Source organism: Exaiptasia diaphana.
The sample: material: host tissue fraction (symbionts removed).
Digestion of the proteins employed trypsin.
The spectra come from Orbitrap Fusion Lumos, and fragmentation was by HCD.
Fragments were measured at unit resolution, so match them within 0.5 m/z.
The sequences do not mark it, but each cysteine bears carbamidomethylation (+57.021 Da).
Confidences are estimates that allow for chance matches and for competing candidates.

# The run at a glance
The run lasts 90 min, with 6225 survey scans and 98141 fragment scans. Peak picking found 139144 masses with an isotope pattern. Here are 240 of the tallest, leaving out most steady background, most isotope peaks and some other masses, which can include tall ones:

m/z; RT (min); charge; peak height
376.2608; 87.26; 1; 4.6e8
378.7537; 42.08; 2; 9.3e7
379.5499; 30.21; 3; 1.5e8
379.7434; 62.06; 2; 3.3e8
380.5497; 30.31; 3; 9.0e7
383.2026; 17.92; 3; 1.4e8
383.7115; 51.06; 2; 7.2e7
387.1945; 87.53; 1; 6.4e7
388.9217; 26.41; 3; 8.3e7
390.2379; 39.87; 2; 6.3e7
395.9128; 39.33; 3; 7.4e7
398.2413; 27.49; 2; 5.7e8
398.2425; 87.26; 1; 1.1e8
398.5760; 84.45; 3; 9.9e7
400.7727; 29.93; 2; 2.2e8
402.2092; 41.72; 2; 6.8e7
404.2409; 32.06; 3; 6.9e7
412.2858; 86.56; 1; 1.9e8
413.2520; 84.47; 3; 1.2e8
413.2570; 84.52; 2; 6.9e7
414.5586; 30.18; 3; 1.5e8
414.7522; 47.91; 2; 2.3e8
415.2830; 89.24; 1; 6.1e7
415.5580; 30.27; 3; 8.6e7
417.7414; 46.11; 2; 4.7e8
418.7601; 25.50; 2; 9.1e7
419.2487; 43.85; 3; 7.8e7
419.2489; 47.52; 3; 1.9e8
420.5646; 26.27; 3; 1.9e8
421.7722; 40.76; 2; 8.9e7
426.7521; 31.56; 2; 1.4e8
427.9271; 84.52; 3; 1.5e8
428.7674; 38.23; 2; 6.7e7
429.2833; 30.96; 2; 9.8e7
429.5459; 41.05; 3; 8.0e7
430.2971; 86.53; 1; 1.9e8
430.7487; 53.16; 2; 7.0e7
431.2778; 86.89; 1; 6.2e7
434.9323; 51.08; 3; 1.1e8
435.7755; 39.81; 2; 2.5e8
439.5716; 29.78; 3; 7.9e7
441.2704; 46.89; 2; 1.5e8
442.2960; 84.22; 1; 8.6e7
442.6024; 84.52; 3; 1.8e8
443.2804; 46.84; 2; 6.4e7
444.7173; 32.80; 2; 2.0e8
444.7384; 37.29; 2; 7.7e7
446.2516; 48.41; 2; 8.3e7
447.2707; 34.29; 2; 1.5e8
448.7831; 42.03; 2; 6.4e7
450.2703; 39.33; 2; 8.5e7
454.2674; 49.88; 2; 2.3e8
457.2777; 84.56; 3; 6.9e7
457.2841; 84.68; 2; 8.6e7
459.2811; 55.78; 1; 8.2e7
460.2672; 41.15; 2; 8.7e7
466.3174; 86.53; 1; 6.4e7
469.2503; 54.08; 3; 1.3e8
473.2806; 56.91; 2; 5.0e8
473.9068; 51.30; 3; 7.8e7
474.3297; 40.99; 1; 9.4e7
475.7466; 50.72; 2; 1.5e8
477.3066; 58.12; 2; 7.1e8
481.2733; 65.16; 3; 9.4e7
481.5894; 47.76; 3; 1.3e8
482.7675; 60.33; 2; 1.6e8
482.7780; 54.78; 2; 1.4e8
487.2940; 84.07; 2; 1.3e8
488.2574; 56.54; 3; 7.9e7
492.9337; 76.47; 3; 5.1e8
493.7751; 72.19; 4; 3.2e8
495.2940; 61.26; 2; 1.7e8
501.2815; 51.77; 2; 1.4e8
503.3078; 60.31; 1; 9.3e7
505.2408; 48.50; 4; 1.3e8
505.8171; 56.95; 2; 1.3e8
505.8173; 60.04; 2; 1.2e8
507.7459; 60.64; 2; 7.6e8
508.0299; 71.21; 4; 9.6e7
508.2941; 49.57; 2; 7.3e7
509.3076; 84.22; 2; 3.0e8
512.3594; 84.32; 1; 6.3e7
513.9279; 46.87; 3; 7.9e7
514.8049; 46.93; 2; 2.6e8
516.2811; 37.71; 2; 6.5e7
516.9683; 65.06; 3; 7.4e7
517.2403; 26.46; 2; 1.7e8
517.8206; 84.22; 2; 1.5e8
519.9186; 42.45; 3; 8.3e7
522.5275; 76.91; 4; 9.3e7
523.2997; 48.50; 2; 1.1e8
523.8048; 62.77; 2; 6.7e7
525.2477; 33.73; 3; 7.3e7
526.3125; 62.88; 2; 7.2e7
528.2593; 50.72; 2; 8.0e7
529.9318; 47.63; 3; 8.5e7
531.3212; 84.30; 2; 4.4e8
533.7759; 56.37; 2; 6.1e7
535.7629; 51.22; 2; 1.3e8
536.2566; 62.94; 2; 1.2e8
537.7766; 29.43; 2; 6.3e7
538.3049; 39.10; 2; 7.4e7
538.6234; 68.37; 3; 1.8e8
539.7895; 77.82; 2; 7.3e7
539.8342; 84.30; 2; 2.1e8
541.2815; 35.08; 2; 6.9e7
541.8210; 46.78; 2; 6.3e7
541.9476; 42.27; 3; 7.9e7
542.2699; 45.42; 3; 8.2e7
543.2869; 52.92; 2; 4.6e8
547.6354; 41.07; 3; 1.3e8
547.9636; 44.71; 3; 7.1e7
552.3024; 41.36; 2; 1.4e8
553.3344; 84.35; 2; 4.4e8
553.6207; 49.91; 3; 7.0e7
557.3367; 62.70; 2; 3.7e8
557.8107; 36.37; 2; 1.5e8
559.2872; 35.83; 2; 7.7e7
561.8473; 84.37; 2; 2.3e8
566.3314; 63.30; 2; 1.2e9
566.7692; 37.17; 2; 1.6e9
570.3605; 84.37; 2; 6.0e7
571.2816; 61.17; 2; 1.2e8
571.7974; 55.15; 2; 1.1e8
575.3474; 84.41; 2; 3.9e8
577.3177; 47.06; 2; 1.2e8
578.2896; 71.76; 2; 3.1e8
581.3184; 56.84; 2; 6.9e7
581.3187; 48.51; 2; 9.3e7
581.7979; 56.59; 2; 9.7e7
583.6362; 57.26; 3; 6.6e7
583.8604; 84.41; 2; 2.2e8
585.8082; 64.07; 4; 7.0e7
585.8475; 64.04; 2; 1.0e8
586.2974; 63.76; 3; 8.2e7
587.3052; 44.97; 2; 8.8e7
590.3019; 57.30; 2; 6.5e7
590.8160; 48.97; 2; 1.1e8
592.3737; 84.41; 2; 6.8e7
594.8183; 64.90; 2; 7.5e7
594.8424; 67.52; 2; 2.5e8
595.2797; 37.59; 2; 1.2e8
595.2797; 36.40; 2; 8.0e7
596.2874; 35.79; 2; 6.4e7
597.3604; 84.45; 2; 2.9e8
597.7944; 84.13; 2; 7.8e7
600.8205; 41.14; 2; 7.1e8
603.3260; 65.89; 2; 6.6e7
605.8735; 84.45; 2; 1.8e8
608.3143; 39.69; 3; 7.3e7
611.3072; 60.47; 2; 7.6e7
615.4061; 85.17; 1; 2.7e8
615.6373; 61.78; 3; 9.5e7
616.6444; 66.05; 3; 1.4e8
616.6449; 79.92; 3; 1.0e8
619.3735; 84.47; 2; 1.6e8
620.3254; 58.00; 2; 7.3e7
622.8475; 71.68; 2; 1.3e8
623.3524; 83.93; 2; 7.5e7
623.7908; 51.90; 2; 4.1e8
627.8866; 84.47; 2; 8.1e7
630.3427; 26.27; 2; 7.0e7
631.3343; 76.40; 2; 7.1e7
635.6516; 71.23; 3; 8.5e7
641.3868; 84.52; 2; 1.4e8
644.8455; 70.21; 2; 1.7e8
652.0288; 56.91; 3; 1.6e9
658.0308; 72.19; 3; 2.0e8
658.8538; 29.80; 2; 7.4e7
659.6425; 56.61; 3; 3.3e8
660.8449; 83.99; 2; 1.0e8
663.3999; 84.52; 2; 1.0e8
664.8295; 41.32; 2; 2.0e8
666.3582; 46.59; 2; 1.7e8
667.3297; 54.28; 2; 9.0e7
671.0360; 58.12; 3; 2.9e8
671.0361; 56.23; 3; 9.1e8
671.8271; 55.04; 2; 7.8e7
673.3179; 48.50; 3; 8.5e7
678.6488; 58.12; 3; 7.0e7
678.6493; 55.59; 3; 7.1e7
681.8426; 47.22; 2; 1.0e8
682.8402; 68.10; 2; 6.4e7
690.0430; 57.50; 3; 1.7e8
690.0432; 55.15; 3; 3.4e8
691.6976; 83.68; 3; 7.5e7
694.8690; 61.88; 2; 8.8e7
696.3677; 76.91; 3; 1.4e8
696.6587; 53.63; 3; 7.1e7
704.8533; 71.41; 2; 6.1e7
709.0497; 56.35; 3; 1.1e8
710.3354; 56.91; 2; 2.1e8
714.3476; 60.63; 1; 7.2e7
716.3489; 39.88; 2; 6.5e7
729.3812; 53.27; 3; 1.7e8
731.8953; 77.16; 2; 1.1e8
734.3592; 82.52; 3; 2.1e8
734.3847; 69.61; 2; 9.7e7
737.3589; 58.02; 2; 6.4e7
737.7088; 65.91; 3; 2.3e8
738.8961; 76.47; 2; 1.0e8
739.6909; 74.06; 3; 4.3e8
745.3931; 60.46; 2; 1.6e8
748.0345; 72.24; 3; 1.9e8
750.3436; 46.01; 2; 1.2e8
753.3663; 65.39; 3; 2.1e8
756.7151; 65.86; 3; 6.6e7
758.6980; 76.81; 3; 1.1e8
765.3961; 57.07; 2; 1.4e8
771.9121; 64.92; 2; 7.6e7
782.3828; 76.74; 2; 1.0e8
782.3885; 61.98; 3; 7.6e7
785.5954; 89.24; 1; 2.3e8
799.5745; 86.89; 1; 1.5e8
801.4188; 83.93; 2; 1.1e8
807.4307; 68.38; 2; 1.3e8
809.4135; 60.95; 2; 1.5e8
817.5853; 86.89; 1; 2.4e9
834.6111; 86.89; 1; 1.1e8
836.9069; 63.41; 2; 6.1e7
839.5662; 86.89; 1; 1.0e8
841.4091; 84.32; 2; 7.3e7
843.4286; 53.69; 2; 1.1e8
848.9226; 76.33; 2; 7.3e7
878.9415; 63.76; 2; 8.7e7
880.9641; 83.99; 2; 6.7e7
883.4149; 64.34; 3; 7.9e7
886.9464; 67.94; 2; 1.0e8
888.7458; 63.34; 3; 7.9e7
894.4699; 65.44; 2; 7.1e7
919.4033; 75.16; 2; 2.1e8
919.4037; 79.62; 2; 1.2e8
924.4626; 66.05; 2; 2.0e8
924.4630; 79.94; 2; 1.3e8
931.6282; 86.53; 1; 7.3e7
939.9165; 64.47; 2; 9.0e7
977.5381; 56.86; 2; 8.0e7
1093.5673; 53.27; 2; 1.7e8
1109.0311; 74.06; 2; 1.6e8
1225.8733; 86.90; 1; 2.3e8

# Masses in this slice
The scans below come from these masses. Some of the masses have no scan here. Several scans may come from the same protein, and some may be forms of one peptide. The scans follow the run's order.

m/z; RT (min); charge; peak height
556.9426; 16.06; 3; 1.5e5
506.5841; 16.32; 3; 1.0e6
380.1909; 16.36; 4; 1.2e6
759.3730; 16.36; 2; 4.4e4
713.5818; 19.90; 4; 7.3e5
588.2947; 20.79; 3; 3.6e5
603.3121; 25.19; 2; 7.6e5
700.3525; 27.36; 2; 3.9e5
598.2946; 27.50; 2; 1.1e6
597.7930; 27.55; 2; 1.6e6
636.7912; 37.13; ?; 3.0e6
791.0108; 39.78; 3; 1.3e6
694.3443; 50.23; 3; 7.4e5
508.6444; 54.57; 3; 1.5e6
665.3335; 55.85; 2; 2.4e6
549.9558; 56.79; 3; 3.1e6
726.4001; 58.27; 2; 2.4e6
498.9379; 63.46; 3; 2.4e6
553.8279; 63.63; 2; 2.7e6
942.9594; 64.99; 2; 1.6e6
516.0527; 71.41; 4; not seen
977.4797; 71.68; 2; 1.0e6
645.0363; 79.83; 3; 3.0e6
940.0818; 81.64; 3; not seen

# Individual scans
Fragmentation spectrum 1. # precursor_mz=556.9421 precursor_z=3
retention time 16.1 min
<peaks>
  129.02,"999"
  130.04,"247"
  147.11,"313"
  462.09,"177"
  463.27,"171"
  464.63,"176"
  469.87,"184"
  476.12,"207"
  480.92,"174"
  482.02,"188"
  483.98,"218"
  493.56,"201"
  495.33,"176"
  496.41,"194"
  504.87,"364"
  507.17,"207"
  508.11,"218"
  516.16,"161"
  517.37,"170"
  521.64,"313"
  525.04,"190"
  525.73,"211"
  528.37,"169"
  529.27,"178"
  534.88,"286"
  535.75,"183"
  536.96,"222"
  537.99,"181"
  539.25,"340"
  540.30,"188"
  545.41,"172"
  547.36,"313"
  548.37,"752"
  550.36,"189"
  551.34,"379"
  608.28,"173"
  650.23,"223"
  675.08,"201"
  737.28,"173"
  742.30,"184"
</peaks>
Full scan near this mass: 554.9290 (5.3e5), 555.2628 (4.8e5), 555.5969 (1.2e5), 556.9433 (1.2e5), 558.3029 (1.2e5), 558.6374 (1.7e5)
Peak assignments: 147.11 = y1 +K; 608.28 = y5; 737.28 = y6 +E; 675.08 = b6; 129.02 = y1-H2O
Assignment: KSENSEQEEAYKVK
Confidence in the match: very likely, 90%
Protein: CCDC22 coiled-coil domain-containing protein (A0A913YCZ0)

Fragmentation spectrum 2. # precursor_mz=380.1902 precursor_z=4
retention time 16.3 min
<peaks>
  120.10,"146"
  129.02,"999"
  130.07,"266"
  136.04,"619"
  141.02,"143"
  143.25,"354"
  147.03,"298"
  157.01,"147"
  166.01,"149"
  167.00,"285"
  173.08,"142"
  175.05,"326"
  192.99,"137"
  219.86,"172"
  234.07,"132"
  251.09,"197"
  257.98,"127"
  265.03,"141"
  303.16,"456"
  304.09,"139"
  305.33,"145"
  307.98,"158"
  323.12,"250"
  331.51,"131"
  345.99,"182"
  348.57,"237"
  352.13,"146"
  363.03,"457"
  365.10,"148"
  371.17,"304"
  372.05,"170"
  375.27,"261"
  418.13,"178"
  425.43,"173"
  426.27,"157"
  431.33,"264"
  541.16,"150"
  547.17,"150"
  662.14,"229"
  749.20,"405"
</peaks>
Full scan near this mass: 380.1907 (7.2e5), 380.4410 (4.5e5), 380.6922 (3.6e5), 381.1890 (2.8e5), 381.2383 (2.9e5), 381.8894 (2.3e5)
Peak assignments: 175.05 = y1 +R; 303.16 = y2 +K; 418.13 = y3 +D; 547.17 = y4 +E; 662.14 = y5 +D; 331.51 = y5^2; 749.20 = y6 +S; 375.27 = y6^2; 157.01 = y1-H2O; 136.04 = immonium Y
Assignment: IIHGQGYSDEDKR
Confidence in the match: near certain, 99%
Protein: Guanine nucleotide-binding protein subunit alpha (A0A913Y0F6)

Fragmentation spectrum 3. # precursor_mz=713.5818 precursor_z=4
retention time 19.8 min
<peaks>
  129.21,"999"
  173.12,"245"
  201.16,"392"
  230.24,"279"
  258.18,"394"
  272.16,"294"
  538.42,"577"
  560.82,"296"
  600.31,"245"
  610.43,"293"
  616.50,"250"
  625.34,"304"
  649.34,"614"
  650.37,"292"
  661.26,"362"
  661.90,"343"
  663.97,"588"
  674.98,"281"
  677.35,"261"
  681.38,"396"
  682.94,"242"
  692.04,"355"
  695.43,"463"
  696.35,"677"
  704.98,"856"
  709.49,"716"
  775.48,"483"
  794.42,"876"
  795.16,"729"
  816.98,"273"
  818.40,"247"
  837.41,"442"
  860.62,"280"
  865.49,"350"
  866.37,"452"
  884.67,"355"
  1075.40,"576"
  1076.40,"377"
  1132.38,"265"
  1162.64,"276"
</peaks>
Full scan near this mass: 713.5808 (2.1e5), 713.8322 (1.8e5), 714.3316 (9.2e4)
Peak assignments: nothing assigned
Assignment: none found

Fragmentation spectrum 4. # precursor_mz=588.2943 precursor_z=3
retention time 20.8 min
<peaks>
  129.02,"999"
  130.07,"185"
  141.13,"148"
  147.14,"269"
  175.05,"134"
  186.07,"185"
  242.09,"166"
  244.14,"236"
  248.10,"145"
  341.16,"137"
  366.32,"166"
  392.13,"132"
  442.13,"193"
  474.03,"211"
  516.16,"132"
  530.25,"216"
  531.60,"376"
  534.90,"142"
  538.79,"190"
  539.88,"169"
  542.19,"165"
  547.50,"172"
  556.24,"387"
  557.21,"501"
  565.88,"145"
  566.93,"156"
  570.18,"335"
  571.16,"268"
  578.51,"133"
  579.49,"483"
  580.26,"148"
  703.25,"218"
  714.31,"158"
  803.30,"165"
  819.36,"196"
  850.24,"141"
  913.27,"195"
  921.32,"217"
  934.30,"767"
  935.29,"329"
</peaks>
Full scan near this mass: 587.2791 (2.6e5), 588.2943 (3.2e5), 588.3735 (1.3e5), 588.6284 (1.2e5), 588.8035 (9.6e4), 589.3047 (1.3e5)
Peak assignments: 147.14 = y1 +K; 392.13 = y4 +STG; 703.25 = y7 +DPV; 850.24 = y8 +M(ox); 921.32 = y9 +A; 556.24 = b6; 714.31 = b8 +SA; 913.27 = b10 +QA; 129.02 = y1-H2O; 186.07 = y2-H2O; 570.18 = y6-H2O; 516.16 = y10-H2O^2
Assignment: TAKPTGSAQAM(ox)DPVSTGK
Confidence in the match: very likely, 90%
Protein: Uncharacterized protein (A0A913XPQ6)

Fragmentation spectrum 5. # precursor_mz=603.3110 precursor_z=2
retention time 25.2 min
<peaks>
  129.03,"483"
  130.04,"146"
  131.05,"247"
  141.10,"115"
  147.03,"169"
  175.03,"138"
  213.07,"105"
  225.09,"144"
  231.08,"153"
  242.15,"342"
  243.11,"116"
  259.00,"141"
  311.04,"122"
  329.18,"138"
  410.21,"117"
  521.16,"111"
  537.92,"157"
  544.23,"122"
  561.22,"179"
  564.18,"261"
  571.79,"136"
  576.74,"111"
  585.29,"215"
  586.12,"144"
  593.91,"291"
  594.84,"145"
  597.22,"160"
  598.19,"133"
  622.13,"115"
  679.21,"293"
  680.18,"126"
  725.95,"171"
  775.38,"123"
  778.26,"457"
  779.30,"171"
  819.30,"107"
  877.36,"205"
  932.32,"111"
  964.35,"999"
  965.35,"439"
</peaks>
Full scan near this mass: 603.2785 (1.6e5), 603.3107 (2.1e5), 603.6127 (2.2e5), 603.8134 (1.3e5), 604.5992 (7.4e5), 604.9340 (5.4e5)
Peak assignments: 175.03 = y1 +R; 564.18 = y5; 679.21 = y6 +D; 778.26 = y7 +V; 877.36 = y8 +V; 964.35 = y9 +S; 242.15 = b2 +LQ; 329.18 = b3 +S; 225.09 = b2-NH3; 311.04 = b3-H2O; 410.21 = b4-H2O; 680.18 = y6 isotope; 779.30 = y7 isotope; 965.35 = y9 isotope
Assignment: LQSVVDSSSQR
Confidence in the match: near certain, 99%
Protein: CCDC22 coiled-coil domain-containing protein (A0A913YCZ0)

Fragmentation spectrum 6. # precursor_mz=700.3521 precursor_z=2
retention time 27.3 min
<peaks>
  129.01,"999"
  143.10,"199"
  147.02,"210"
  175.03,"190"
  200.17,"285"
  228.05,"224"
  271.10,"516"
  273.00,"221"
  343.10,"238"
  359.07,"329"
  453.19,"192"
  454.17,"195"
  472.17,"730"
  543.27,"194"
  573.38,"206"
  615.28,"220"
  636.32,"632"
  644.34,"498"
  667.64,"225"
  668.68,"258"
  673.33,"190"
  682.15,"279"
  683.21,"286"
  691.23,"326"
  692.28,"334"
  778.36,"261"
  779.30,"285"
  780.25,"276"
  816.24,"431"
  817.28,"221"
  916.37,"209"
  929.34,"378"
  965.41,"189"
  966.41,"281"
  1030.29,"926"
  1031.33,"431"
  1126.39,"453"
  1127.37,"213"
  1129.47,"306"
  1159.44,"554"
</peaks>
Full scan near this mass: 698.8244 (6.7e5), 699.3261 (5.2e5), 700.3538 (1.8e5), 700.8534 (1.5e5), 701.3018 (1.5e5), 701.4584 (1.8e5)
Peak assignments: 175.03 = y1 +R; 615.28 = y5; 816.24 = y7 +NS; 929.34 = y8 +I; 1030.29 = y9 +T; 1129.47 = y10 +V; 143.10 = b2 +AA; 271.10 = b3 +Q; 453.19 = b5-H2O; 454.17 = b5-NH3; 691.23 = p-H2O^2; 692.28 = p-NH3^2; 817.28 = y7 isotope; 1031.33 = y9 isotope
Assignment: AAQVTINSNDNPR
Confidence in the match: near certain, 99%
Protein: Adhesion G-protein coupled receptor V1-like (A0A913YWJ2)

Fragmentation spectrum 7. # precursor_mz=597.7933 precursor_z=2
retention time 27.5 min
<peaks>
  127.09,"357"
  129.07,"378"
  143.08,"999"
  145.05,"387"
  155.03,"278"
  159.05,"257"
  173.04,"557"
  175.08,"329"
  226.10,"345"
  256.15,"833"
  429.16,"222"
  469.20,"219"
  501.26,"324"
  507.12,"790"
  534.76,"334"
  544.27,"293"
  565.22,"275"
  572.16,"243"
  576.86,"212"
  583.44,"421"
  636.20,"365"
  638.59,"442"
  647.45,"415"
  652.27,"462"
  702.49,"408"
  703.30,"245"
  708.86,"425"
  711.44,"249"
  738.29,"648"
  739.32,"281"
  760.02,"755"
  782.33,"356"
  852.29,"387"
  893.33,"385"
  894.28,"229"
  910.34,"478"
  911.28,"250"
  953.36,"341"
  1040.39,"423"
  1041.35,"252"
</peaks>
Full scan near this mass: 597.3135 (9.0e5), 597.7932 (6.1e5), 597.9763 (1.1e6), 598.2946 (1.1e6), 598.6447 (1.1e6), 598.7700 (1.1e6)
Peak assignments: 175.08 = y1 +R; 738.29 = y6; 852.29 = y7 +N; 953.36 = y8 +T; 1040.39 = y9 +S; 155.03 = b2 +GP; 544.27 = b6; 256.15 = y2-H2O; 127.09 = a2; 429.16 = a5; 739.32 = y6 isotope; 1041.35 = y9 isotope
Assignment: GPSTNSDVYVR
Confidence in the match: very likely, 90%
Protein: Peripheral plasma membrane protein CASK (A0A913XCI4)

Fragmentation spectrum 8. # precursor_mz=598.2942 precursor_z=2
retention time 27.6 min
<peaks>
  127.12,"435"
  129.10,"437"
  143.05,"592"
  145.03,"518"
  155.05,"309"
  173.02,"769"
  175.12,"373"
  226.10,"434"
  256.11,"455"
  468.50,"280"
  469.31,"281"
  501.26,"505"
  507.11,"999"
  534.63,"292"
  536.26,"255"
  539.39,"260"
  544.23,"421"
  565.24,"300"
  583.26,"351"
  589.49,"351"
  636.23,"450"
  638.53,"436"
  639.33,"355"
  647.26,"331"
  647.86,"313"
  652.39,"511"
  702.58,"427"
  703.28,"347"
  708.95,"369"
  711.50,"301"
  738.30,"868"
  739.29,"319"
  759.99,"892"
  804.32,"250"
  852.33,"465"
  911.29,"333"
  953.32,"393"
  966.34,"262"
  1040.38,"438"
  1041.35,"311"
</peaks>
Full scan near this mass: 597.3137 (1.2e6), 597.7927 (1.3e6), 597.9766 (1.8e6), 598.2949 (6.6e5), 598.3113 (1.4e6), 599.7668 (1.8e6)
Peak assignments: 175.12 = y1 +R; 536.26 = y4 +VYV; 738.30 = y6 +SD; 852.33 = y7 +N; 953.32 = y8 +T; 1040.38 = y9 +S; 155.05 = b2 +GP; 544.23 = b6; 256.11 = y2-H2O; 468.50 = y8-H2O^2; 127.12 = a2; 739.29 = y6 isotope; 1041.35 = y9 isotope
Assignment: GPSTNSDVYVR with an M+1 precursor
Confidence in the match: near certain, 99%
Protein: Peripheral plasma membrane protein CASK (A0A913XCI4)

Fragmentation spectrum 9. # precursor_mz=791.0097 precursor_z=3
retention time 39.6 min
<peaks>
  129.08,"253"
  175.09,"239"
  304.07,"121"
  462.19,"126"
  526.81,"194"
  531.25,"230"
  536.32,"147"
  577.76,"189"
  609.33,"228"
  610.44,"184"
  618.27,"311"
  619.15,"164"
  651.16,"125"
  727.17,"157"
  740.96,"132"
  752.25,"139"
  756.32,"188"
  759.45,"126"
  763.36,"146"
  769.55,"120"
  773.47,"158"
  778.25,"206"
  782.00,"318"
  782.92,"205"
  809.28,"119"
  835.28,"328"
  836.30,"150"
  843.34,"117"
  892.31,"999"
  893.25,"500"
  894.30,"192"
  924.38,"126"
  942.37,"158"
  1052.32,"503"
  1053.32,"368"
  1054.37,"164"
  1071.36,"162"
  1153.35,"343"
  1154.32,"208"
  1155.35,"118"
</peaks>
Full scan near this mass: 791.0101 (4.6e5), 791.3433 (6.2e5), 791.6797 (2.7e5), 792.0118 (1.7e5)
Peak assignments: 175.09 = y1 +R; 304.07 = y2 +E; 531.25 = y5 +GAV; 618.27 = y6 +S; 778.25 = y7 +C; 835.28 = y8 +G; 892.31 = y9 +G; 1052.32 = y10 +C; 526.81 = y10^2; 1153.35 = y11 +T; 609.33 = b5; 756.32 = b6 +F; 843.34 = b7 +S; 942.37 = b8 +V; 1071.36 = b9 +E; 536.32 = b9^2; 462.19 = b4-H2O; 924.38 = b8-H2O; 619.15 = y6 isotope; 836.30 = y8 isotope; 893.25 = y9 isotope; 1053.32 = y10 isotope; 1154.32 = y11 isotope
Assignment: (ac)-ATKHEFSVEM(ox)TCGGCSGAVER
Confidence in the match: very likely, 90%
Next best: ATK(ac)HEFSVEM(ox)TCGGCSGAVER (long shot, 10%)
These differ only in where the modification sits.
Protein: Copper transport protein ATOX1 (A0A913XTV3)

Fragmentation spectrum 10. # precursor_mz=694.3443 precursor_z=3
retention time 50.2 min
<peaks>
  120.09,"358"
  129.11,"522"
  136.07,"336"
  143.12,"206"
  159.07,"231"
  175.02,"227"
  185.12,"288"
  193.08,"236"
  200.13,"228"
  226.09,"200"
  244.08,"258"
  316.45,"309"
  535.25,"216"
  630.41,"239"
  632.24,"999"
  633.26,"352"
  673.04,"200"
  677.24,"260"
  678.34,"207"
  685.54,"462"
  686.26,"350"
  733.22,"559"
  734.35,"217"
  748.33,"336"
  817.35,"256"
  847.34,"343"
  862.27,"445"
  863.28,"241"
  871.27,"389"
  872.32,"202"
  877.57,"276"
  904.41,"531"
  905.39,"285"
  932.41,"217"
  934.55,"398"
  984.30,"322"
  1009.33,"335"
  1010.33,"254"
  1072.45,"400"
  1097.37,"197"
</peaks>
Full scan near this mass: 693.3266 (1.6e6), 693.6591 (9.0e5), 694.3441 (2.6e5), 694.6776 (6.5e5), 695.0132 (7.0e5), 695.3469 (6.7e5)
Peak assignments: 175.02 = y1 +R; 535.25 = y4 +AEC; 632.24 = y5 +P; 316.45 = y5^2; 733.22 = y6 +T; 862.27 = y7 +E; 1009.33 = y8 +F; 817.35 = y15^2; 143.12 = b3^2 +KGV; 748.33 = b7; 847.34 = b8 +V; 904.41 = b9 +G; 1072.45 = b11 +PA; 120.09 = immonium F; 136.07 = immonium Y; 633.26 = y5 isotope; 734.35 = y6 isotope; 863.28 = y7 isotope; 905.39 = b9 isotope; 1010.33 = y8 isotope
Assignment: KGVYTAQVGPAFETPAECR
Confidence in the match: near certain, 99%
Protein: Purine nucleoside phosphorylase (A0A913Y5P9)

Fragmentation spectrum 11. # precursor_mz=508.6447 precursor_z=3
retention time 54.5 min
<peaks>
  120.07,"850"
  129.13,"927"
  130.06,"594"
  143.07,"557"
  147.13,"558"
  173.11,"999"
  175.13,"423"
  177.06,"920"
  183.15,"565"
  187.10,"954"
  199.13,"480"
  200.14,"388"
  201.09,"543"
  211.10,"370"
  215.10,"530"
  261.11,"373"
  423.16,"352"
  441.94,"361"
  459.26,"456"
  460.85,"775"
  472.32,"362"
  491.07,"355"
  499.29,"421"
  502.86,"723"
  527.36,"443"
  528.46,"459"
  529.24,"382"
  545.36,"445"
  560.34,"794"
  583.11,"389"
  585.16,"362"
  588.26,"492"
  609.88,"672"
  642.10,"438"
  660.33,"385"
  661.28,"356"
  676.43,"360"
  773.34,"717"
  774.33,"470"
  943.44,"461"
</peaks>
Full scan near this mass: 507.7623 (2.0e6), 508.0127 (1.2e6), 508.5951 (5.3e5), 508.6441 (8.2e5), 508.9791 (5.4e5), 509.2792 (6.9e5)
Peak assignments: 147.13 = y1 +K; 773.34 = y7; 943.44 = y9 +GI; 472.32 = y9^2; 585.16 = y11^2 +LI; 642.10 = y12^2 +L; 460.85 = y13^3 +P; 502.86 = p-H2O^3
Assignment: GSPLLIGISSNKPLK
Confidence in the match: very likely, 90%
Protein: glutamine--fructose-6-phosphate transaminase (isomerizing) (A0A913XAK1)

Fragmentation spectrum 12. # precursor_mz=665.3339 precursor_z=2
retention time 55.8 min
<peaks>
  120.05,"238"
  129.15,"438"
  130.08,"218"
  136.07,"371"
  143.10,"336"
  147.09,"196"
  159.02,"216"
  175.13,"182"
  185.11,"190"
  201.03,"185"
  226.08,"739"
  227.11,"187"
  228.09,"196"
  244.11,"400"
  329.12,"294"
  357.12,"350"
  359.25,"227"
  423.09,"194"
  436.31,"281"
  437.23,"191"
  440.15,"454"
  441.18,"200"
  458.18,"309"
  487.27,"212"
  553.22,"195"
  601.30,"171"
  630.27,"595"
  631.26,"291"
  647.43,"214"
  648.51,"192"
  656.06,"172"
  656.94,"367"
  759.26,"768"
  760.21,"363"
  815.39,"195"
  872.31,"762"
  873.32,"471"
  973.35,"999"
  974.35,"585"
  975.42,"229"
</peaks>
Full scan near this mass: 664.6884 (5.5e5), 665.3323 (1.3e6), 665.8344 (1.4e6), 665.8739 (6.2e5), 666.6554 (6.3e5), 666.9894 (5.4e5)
Peak assignments: 175.13 = y1 +R; 436.31 = y4 +GFG; 630.27 = y6 +GH; 759.26 = y7 +E; 872.31 = y8 +I; 973.35 = y9 +T; 487.27 = y9^2; 244.11 = b2 +(ac)-SN; 357.12 = b3 +L; 458.18 = b4 +T; 226.08 = b2-H2O; 440.15 = b4-H2O; 553.22 = b5-H2O; 329.12 = a3; 656.06 = p-H2O^2; 120.05 = immonium F; 631.26 = y6 isotope; 760.21 = y7 isotope; 873.32 = y8 isotope; 974.35 = y9 isotope
Assignment: (ac)-SNLTIEGHGFGR
Confidence in the match: near certain, 99%
Protein: NADP-dependent oxidoreductase domain-containing protein (A0A913XDD4)

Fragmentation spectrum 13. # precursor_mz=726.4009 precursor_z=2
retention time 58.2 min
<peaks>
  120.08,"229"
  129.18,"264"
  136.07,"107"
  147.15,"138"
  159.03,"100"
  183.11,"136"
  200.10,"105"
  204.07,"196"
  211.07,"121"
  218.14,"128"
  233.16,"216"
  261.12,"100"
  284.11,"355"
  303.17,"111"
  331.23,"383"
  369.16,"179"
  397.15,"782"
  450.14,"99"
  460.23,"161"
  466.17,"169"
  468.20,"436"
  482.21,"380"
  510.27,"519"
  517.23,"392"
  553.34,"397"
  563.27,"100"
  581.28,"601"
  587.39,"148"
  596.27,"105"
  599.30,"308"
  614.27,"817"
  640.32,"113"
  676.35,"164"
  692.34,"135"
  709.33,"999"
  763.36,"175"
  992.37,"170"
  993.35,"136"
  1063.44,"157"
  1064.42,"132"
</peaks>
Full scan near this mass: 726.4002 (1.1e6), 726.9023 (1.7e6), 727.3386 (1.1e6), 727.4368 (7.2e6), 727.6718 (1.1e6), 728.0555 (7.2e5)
Peak assignments: 147.15 = y1 +K; 204.07 = y2 +G; 303.17 = y3 +V; 466.17 = y4 +Y; 676.35 = y6 +PI; 763.36 = y7 +S; 992.37 = y9 +TQ; 1063.44 = y10 +A; 596.27 = y11^2 +Q; 261.12 = b2 +LF; 460.23 = b4 +QA; 587.39 = y11-H2O^2; 233.16 = a2; 120.08 = immonium F; 136.07 = immonium Y; 993.35 = y9 isotope; 1064.42 = y10 isotope
Assignment: LFQATQSPIYVGK
Confidence in the match: near certain, 99%
Protein: Uncharacterized protein (A0A913XPQ6)

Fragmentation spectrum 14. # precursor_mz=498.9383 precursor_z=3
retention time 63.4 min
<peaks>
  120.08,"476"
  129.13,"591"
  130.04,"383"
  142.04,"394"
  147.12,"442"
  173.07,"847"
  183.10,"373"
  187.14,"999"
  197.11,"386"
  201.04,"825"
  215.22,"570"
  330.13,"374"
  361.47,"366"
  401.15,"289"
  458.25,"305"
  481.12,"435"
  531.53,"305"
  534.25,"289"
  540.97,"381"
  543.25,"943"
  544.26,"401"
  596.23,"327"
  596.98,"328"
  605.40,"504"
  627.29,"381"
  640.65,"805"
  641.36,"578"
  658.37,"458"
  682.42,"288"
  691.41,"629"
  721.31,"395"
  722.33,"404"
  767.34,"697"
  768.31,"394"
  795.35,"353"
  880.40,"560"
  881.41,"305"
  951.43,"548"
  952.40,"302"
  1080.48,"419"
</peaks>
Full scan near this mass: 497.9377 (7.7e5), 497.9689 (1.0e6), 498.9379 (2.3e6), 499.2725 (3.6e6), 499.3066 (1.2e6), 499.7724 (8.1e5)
Peak assignments: 147.12 = y1 +K; 543.25 = y4 +PWL; 767.34 = y6 +SH; 880.40 = y7 +L; 951.43 = y8 +A; 1080.48 = y9 +E; 540.97 = y9^2; 605.40 = y10^2 +E; 640.65 = y11^2 +A; 691.41 = y12^2 +T; 682.42 = y12-H2O^2; 187.14 = a2; 768.31 = y6 isotope; 881.41 = y7 isotope
Assignment: LTAEEALSHPWLK
Confidence in the match: near certain, 99%
Protein: Peripheral plasma membrane protein CASK (A0A913XCI4)

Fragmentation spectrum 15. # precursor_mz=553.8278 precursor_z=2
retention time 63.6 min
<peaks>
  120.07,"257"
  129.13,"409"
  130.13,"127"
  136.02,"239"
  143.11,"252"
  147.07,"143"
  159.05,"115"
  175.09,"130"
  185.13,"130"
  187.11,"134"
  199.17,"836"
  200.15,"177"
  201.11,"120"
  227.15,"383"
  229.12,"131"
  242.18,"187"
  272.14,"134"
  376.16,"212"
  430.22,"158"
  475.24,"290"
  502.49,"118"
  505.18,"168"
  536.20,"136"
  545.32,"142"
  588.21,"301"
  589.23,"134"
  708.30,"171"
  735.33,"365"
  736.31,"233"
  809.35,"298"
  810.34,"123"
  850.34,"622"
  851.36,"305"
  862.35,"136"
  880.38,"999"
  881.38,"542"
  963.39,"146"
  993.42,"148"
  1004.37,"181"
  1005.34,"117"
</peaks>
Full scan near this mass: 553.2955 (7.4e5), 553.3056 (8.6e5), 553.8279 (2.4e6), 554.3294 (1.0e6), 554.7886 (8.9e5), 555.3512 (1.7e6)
Peak assignments: 147.07 = y1 +K; 430.22 = y4 +GLL; 708.30 = y6 +YD; 809.35 = y7 +T; 880.38 = y8 +A; 993.42 = y9 +L; 227.15 = b2 +LL; 129.13 = y1-H2O; 242.18 = y2-H2O; 862.35 = y8-H2O; 199.17 = a2; 136.02 = immonium Y; 810.34 = y7 isotope; 881.38 = y8 isotope
Assignment: LLATYDGLLK
Confidence in the match: near certain, 99%
Protein: NADP-dependent oxidoreductase domain-containing protein (A0A913XDD4)

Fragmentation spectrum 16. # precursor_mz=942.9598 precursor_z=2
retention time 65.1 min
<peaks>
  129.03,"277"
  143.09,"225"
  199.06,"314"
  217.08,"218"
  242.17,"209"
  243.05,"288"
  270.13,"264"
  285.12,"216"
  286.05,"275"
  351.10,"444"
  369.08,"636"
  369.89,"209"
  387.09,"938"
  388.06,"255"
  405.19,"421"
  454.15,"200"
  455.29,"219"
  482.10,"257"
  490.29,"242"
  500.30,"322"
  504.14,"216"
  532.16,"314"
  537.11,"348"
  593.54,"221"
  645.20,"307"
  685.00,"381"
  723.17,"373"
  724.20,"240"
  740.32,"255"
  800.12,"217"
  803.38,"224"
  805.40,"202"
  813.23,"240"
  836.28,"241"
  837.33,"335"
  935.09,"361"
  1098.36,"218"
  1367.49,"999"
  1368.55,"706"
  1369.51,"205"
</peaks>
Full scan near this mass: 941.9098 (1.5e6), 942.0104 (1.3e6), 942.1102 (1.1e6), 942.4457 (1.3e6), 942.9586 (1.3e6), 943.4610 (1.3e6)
Peak assignments: 537.11 = y5; 723.17 = y7 +SV; 836.28 = y8 +L; 1098.36 = y10 +YV; 1367.49 = y13 +PGD; 217.08 = b2 +ES; 405.19 = b4 +ST; 129.03 = y1-H2O; 286.05 = b3-H2O; 387.09 = b4-H2O; 388.06 = b4-H2O isotope; 1368.55 = y13 isotope
Assignment: ESSTIPGDYVLSVSESSK
Confidence in the match: very likely, 90%
Protein: Crk-like protein (A0A913WTL7)

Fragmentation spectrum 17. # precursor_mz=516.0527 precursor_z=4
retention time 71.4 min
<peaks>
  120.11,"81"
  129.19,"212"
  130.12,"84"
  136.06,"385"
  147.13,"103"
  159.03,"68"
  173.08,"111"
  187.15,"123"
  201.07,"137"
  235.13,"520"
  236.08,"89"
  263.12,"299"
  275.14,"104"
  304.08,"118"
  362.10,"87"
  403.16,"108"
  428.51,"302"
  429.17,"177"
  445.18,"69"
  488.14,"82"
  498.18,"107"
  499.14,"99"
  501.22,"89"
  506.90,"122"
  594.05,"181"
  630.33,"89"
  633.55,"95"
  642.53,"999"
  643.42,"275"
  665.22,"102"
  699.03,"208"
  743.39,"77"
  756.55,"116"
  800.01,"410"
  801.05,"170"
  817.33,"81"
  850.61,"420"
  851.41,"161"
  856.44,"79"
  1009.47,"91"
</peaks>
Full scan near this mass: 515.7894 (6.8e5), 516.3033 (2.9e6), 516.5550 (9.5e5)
Peak assignments: 147.13 = y1 +K; 275.14 = y2 +K; 501.22 = y4 +II; 630.33 = y5 +E; 743.39 = y6 +L; 856.44 = y7 +L; 594.05 = y10^2 +SDK; 642.53 = y11^2 +P; 699.03 = y12^2 +L; 756.55 = y13^2 +D; 800.01 = y14^2 +S; 850.61 = y15^2 +T; 263.12 = b2 +VY; 362.10 = b3 +V; 665.22 = b6 +TSD; 445.18 = b4-H2O; 235.13 = a2; 428.51 = y11^3 or y7^2; 136.06 = immonium Y
Assignment: VYVTSDLPSDKLLEIIKK
Confidence in the match: near certain, 99%
Protein: Copper transport protein ATOX1 (A0A913XTV3)

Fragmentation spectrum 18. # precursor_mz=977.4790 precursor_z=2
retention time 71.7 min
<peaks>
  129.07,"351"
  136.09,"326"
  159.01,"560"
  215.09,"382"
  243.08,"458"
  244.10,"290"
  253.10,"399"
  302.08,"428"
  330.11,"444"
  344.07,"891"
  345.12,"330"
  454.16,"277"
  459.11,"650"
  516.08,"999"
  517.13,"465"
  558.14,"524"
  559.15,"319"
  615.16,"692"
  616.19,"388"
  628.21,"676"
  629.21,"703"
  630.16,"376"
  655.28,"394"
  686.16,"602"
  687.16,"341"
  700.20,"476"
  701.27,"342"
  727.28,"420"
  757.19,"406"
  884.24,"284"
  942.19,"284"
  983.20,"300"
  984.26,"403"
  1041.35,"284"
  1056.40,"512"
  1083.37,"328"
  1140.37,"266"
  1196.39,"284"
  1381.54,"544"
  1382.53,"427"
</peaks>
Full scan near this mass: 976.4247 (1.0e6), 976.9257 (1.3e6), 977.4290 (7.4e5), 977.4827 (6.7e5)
Peak assignments: 454.16 = y4; 628.21 = y6 +SS; 727.28 = y7 +V; 1056.40 = y10 +SEI; 1381.54 = y13 +PDL; 243.08 = b2 +IE; 330.11 = b3 +S; 984.26 = b10; 129.07 = y1-H2O; 215.09 = a2; 302.08 = a3; 136.09 = immonium Y; 1382.53 = y13 isotope
Assignment: IESAGNPDLSEIVSSYSGK with an M+1 precursor
Confidence in the match: very likely, 90%
Protein: CCDC22 coiled-coil domain-containing protein (A0A913YCZ0)

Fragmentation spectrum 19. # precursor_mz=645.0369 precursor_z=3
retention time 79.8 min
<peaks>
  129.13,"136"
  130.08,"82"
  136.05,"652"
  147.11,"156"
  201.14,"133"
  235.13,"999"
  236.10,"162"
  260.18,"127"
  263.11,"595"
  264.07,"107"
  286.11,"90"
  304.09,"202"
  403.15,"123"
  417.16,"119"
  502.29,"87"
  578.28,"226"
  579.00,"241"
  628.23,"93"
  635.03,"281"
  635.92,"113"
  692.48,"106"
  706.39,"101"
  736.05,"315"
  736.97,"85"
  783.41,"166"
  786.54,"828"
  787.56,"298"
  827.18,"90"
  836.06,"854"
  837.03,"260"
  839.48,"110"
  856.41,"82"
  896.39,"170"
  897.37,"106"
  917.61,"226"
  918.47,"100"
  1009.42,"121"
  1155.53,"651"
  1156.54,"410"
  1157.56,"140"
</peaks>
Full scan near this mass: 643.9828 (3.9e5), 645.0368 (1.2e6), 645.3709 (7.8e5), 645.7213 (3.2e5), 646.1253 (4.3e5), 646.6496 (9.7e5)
Against scan 17, the neutral mass is about 128.09 Da lighter. The peaks in common include scan 17's b2 and y1. Moved by the same mass, divided by the ion's charge: that scan's y5 to 502.29 (y4 here), y11^2 to 578.28 (y10^2 here), y12^2 to 635.03 (y11^2 here), y13^2 to 692.48 (y12^2 here), y14^2 to 736.05 (y13^2 here).
Peak assignments: 147.11 = y1 +K; 260.18 = y2 +I; 502.29 = y4 +EI; 856.41 = y7 +KLL; 1155.53 = y10 +PSD; 578.28 = y10^2; 635.03 = y11^2 +L; 692.48 = y12^2 +D; 736.05 = y13^2 +S; 786.54 = y14^2 +T; 836.06 = y15^2 +V; 917.61 = y16^2 +Y; 263.11 = b2 +VY; 129.13 = y1-H2O; 839.48 = y7-NH3; 827.18 = y15-H2O^2; 235.13 = a2; 136.05 = immonium Y; 1156.54 = y10 isotope
Assignment: VYVTSDLPSDKLLEIIK
Confidence in the match: near certain, 99%
Protein: Copper transport protein ATOX1 (A0A913XTV3)

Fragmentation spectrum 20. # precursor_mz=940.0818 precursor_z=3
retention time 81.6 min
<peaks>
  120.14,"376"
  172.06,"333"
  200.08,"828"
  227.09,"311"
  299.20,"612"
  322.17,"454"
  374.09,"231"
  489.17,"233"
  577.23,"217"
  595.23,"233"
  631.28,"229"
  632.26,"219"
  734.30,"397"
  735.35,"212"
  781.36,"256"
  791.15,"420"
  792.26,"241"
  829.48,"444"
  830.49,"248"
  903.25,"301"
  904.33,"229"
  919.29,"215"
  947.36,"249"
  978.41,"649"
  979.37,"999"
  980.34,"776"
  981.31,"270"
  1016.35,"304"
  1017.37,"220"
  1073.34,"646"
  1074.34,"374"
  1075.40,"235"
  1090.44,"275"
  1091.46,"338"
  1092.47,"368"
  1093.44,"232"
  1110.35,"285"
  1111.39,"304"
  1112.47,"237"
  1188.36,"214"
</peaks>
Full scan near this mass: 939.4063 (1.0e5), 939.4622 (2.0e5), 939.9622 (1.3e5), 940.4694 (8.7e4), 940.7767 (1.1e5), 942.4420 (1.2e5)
Peak assignments: 631.28 = y6; 791.15 = y7 +C; 919.29 = y8 +Q; 1016.35 = y9 +P; 1073.34 = y10 +G; 1188.36 = y11 +D; 781.36 = y14^2 +PEF; 947.36 = b8; 1110.35 = b9 +Y; 120.14 = immonium F; 792.26 = y7 isotope; 1017.37 = y9 isotope; 1074.34 = y10 isotope
Assignment: IM(ox)FSHLSDYFPEFDGPQCDAQAAR
Confidence in the match: very likely, 90%
Protein: Guanine nucleotide-binding protein subunit alpha (A0A913Y0F6)

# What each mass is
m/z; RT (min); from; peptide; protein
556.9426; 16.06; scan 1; KSENSEQEEAYKVK; CCDC22 coiled-coil domain-containing protein (A0A913YCZ0)
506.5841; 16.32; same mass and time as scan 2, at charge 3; IIHGQGYSDEDKR; Guanine nucleotide-binding protein subunit alpha (A0A913Y0F6)
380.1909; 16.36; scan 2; IIHGQGYSDEDKR; Guanine nucleotide-binding protein subunit alpha (A0A913Y0F6)
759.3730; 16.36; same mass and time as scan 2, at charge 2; IIHGQGYSDEDKR; Guanine nucleotide-binding protein subunit alpha (A0A913Y0F6)
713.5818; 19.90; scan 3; unassigned; -
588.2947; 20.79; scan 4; TAKPTGSAQAM(ox)DPVSTGK; Uncharacterized protein (A0A913XPQ6)
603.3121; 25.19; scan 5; LQSVVDSSSQR; CCDC22 coiled-coil domain-containing protein (A0A913YCZ0)
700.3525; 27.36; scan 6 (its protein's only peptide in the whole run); AAQVTINSNDNPR; Adhesion G-protein coupled receptor V1-like (A0A913YWJ2) (rests on one peptide)
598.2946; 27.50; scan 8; GPSTNSDVYVR with an M+1 precursor; Peripheral plasma membrane protein CASK (A0A913XCI4)
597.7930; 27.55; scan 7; GPSTNSDVYVR; Peripheral plasma membrane protein CASK (A0A913XCI4)
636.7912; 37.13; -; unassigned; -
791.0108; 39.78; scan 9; (ac)-ATKHEFSVEM(ox)TCGGCSGAVER (site uncertain); Copper transport protein ATOX1 (A0A913XTV3)
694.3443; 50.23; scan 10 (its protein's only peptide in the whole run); KGVYTAQVGPAFETPAECR; Purine nucleoside phosphorylase (A0A913Y5P9) (rests on one peptide)
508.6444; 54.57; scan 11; GSPLLIGISSNKPLK; glutamine--fructose-6-phosphate transaminase (isomerizing) (A0A913XAK1)
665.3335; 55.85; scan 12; (ac)-SNLTIEGHGFGR; NADP-dependent oxidoreductase domain-containing protein (A0A913XDD4)
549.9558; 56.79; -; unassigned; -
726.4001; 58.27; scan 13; LFQATQSPIYVGK; Uncharacterized protein (A0A913XPQ6)
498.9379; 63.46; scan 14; LTAEEALSHPWLK; Peripheral plasma membrane protein CASK (A0A913XCI4)
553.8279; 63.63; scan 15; LLATYDGLLK; NADP-dependent oxidoreductase domain-containing protein (A0A913XDD4)
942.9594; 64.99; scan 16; ESSTIPGDYVLSVSESSK; Crk-like protein (A0A913WTL7)
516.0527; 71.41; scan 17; VYVTSDLPSDKLLEIIKK; Copper transport protein ATOX1 (A0A913XTV3)
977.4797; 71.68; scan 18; IESAGNPDLSEIVSSYSGK with an M+1 precursor; CCDC22 coiled-coil domain-containing protein (A0A913YCZ0)
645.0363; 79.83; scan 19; VYVTSDLPSDKLLEIIK; Copper transport protein ATOX1 (A0A913XTV3)
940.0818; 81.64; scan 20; IM(ox)FSHLSDYFPEFDGPQCDAQAAR; Guanine nucleotide-binding protein subunit alpha (A0A913Y0F6)

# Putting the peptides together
- Scans 1, 5 and 18: 3 peptides of CCDC22 coiled-coil domain-containing protein (A0A913YCZ0). These scans cover residues 174-192, 287-300 and 317-327 of its 357 residues.
- Scans 2 and 20: 2 peptides of Guanine nucleotide-binding protein subunit alpha (A0A913Y0F6). These scans cover residues 55-67 and 277-300 of its 353 residues.
- Scans 4 and 13: 2 peptides of Uncharacterized protein (A0A913XPQ6). These scans cover residues 28-45 and 61-73 of its 110 residues.
- Scans 7, 8 and 14: 2 peptides of Peripheral plasma membrane protein CASK (A0A913XCI4). These scans cover residues 262-274 and 568-578 of its 896 residues.
- Scans 9, 17 and 19: 3 peptides of Copper transport protein ATOX1 (A0A913XTV3). These scans cover residues 2-22 and 42-59 of its 70 residues.
- Scans 12 and 15: 2 peptides of NADP-dependent oxidoreductase domain-containing protein (A0A913XDD4). These scans cover residues 2-13 and 124-133 of its 284 residues.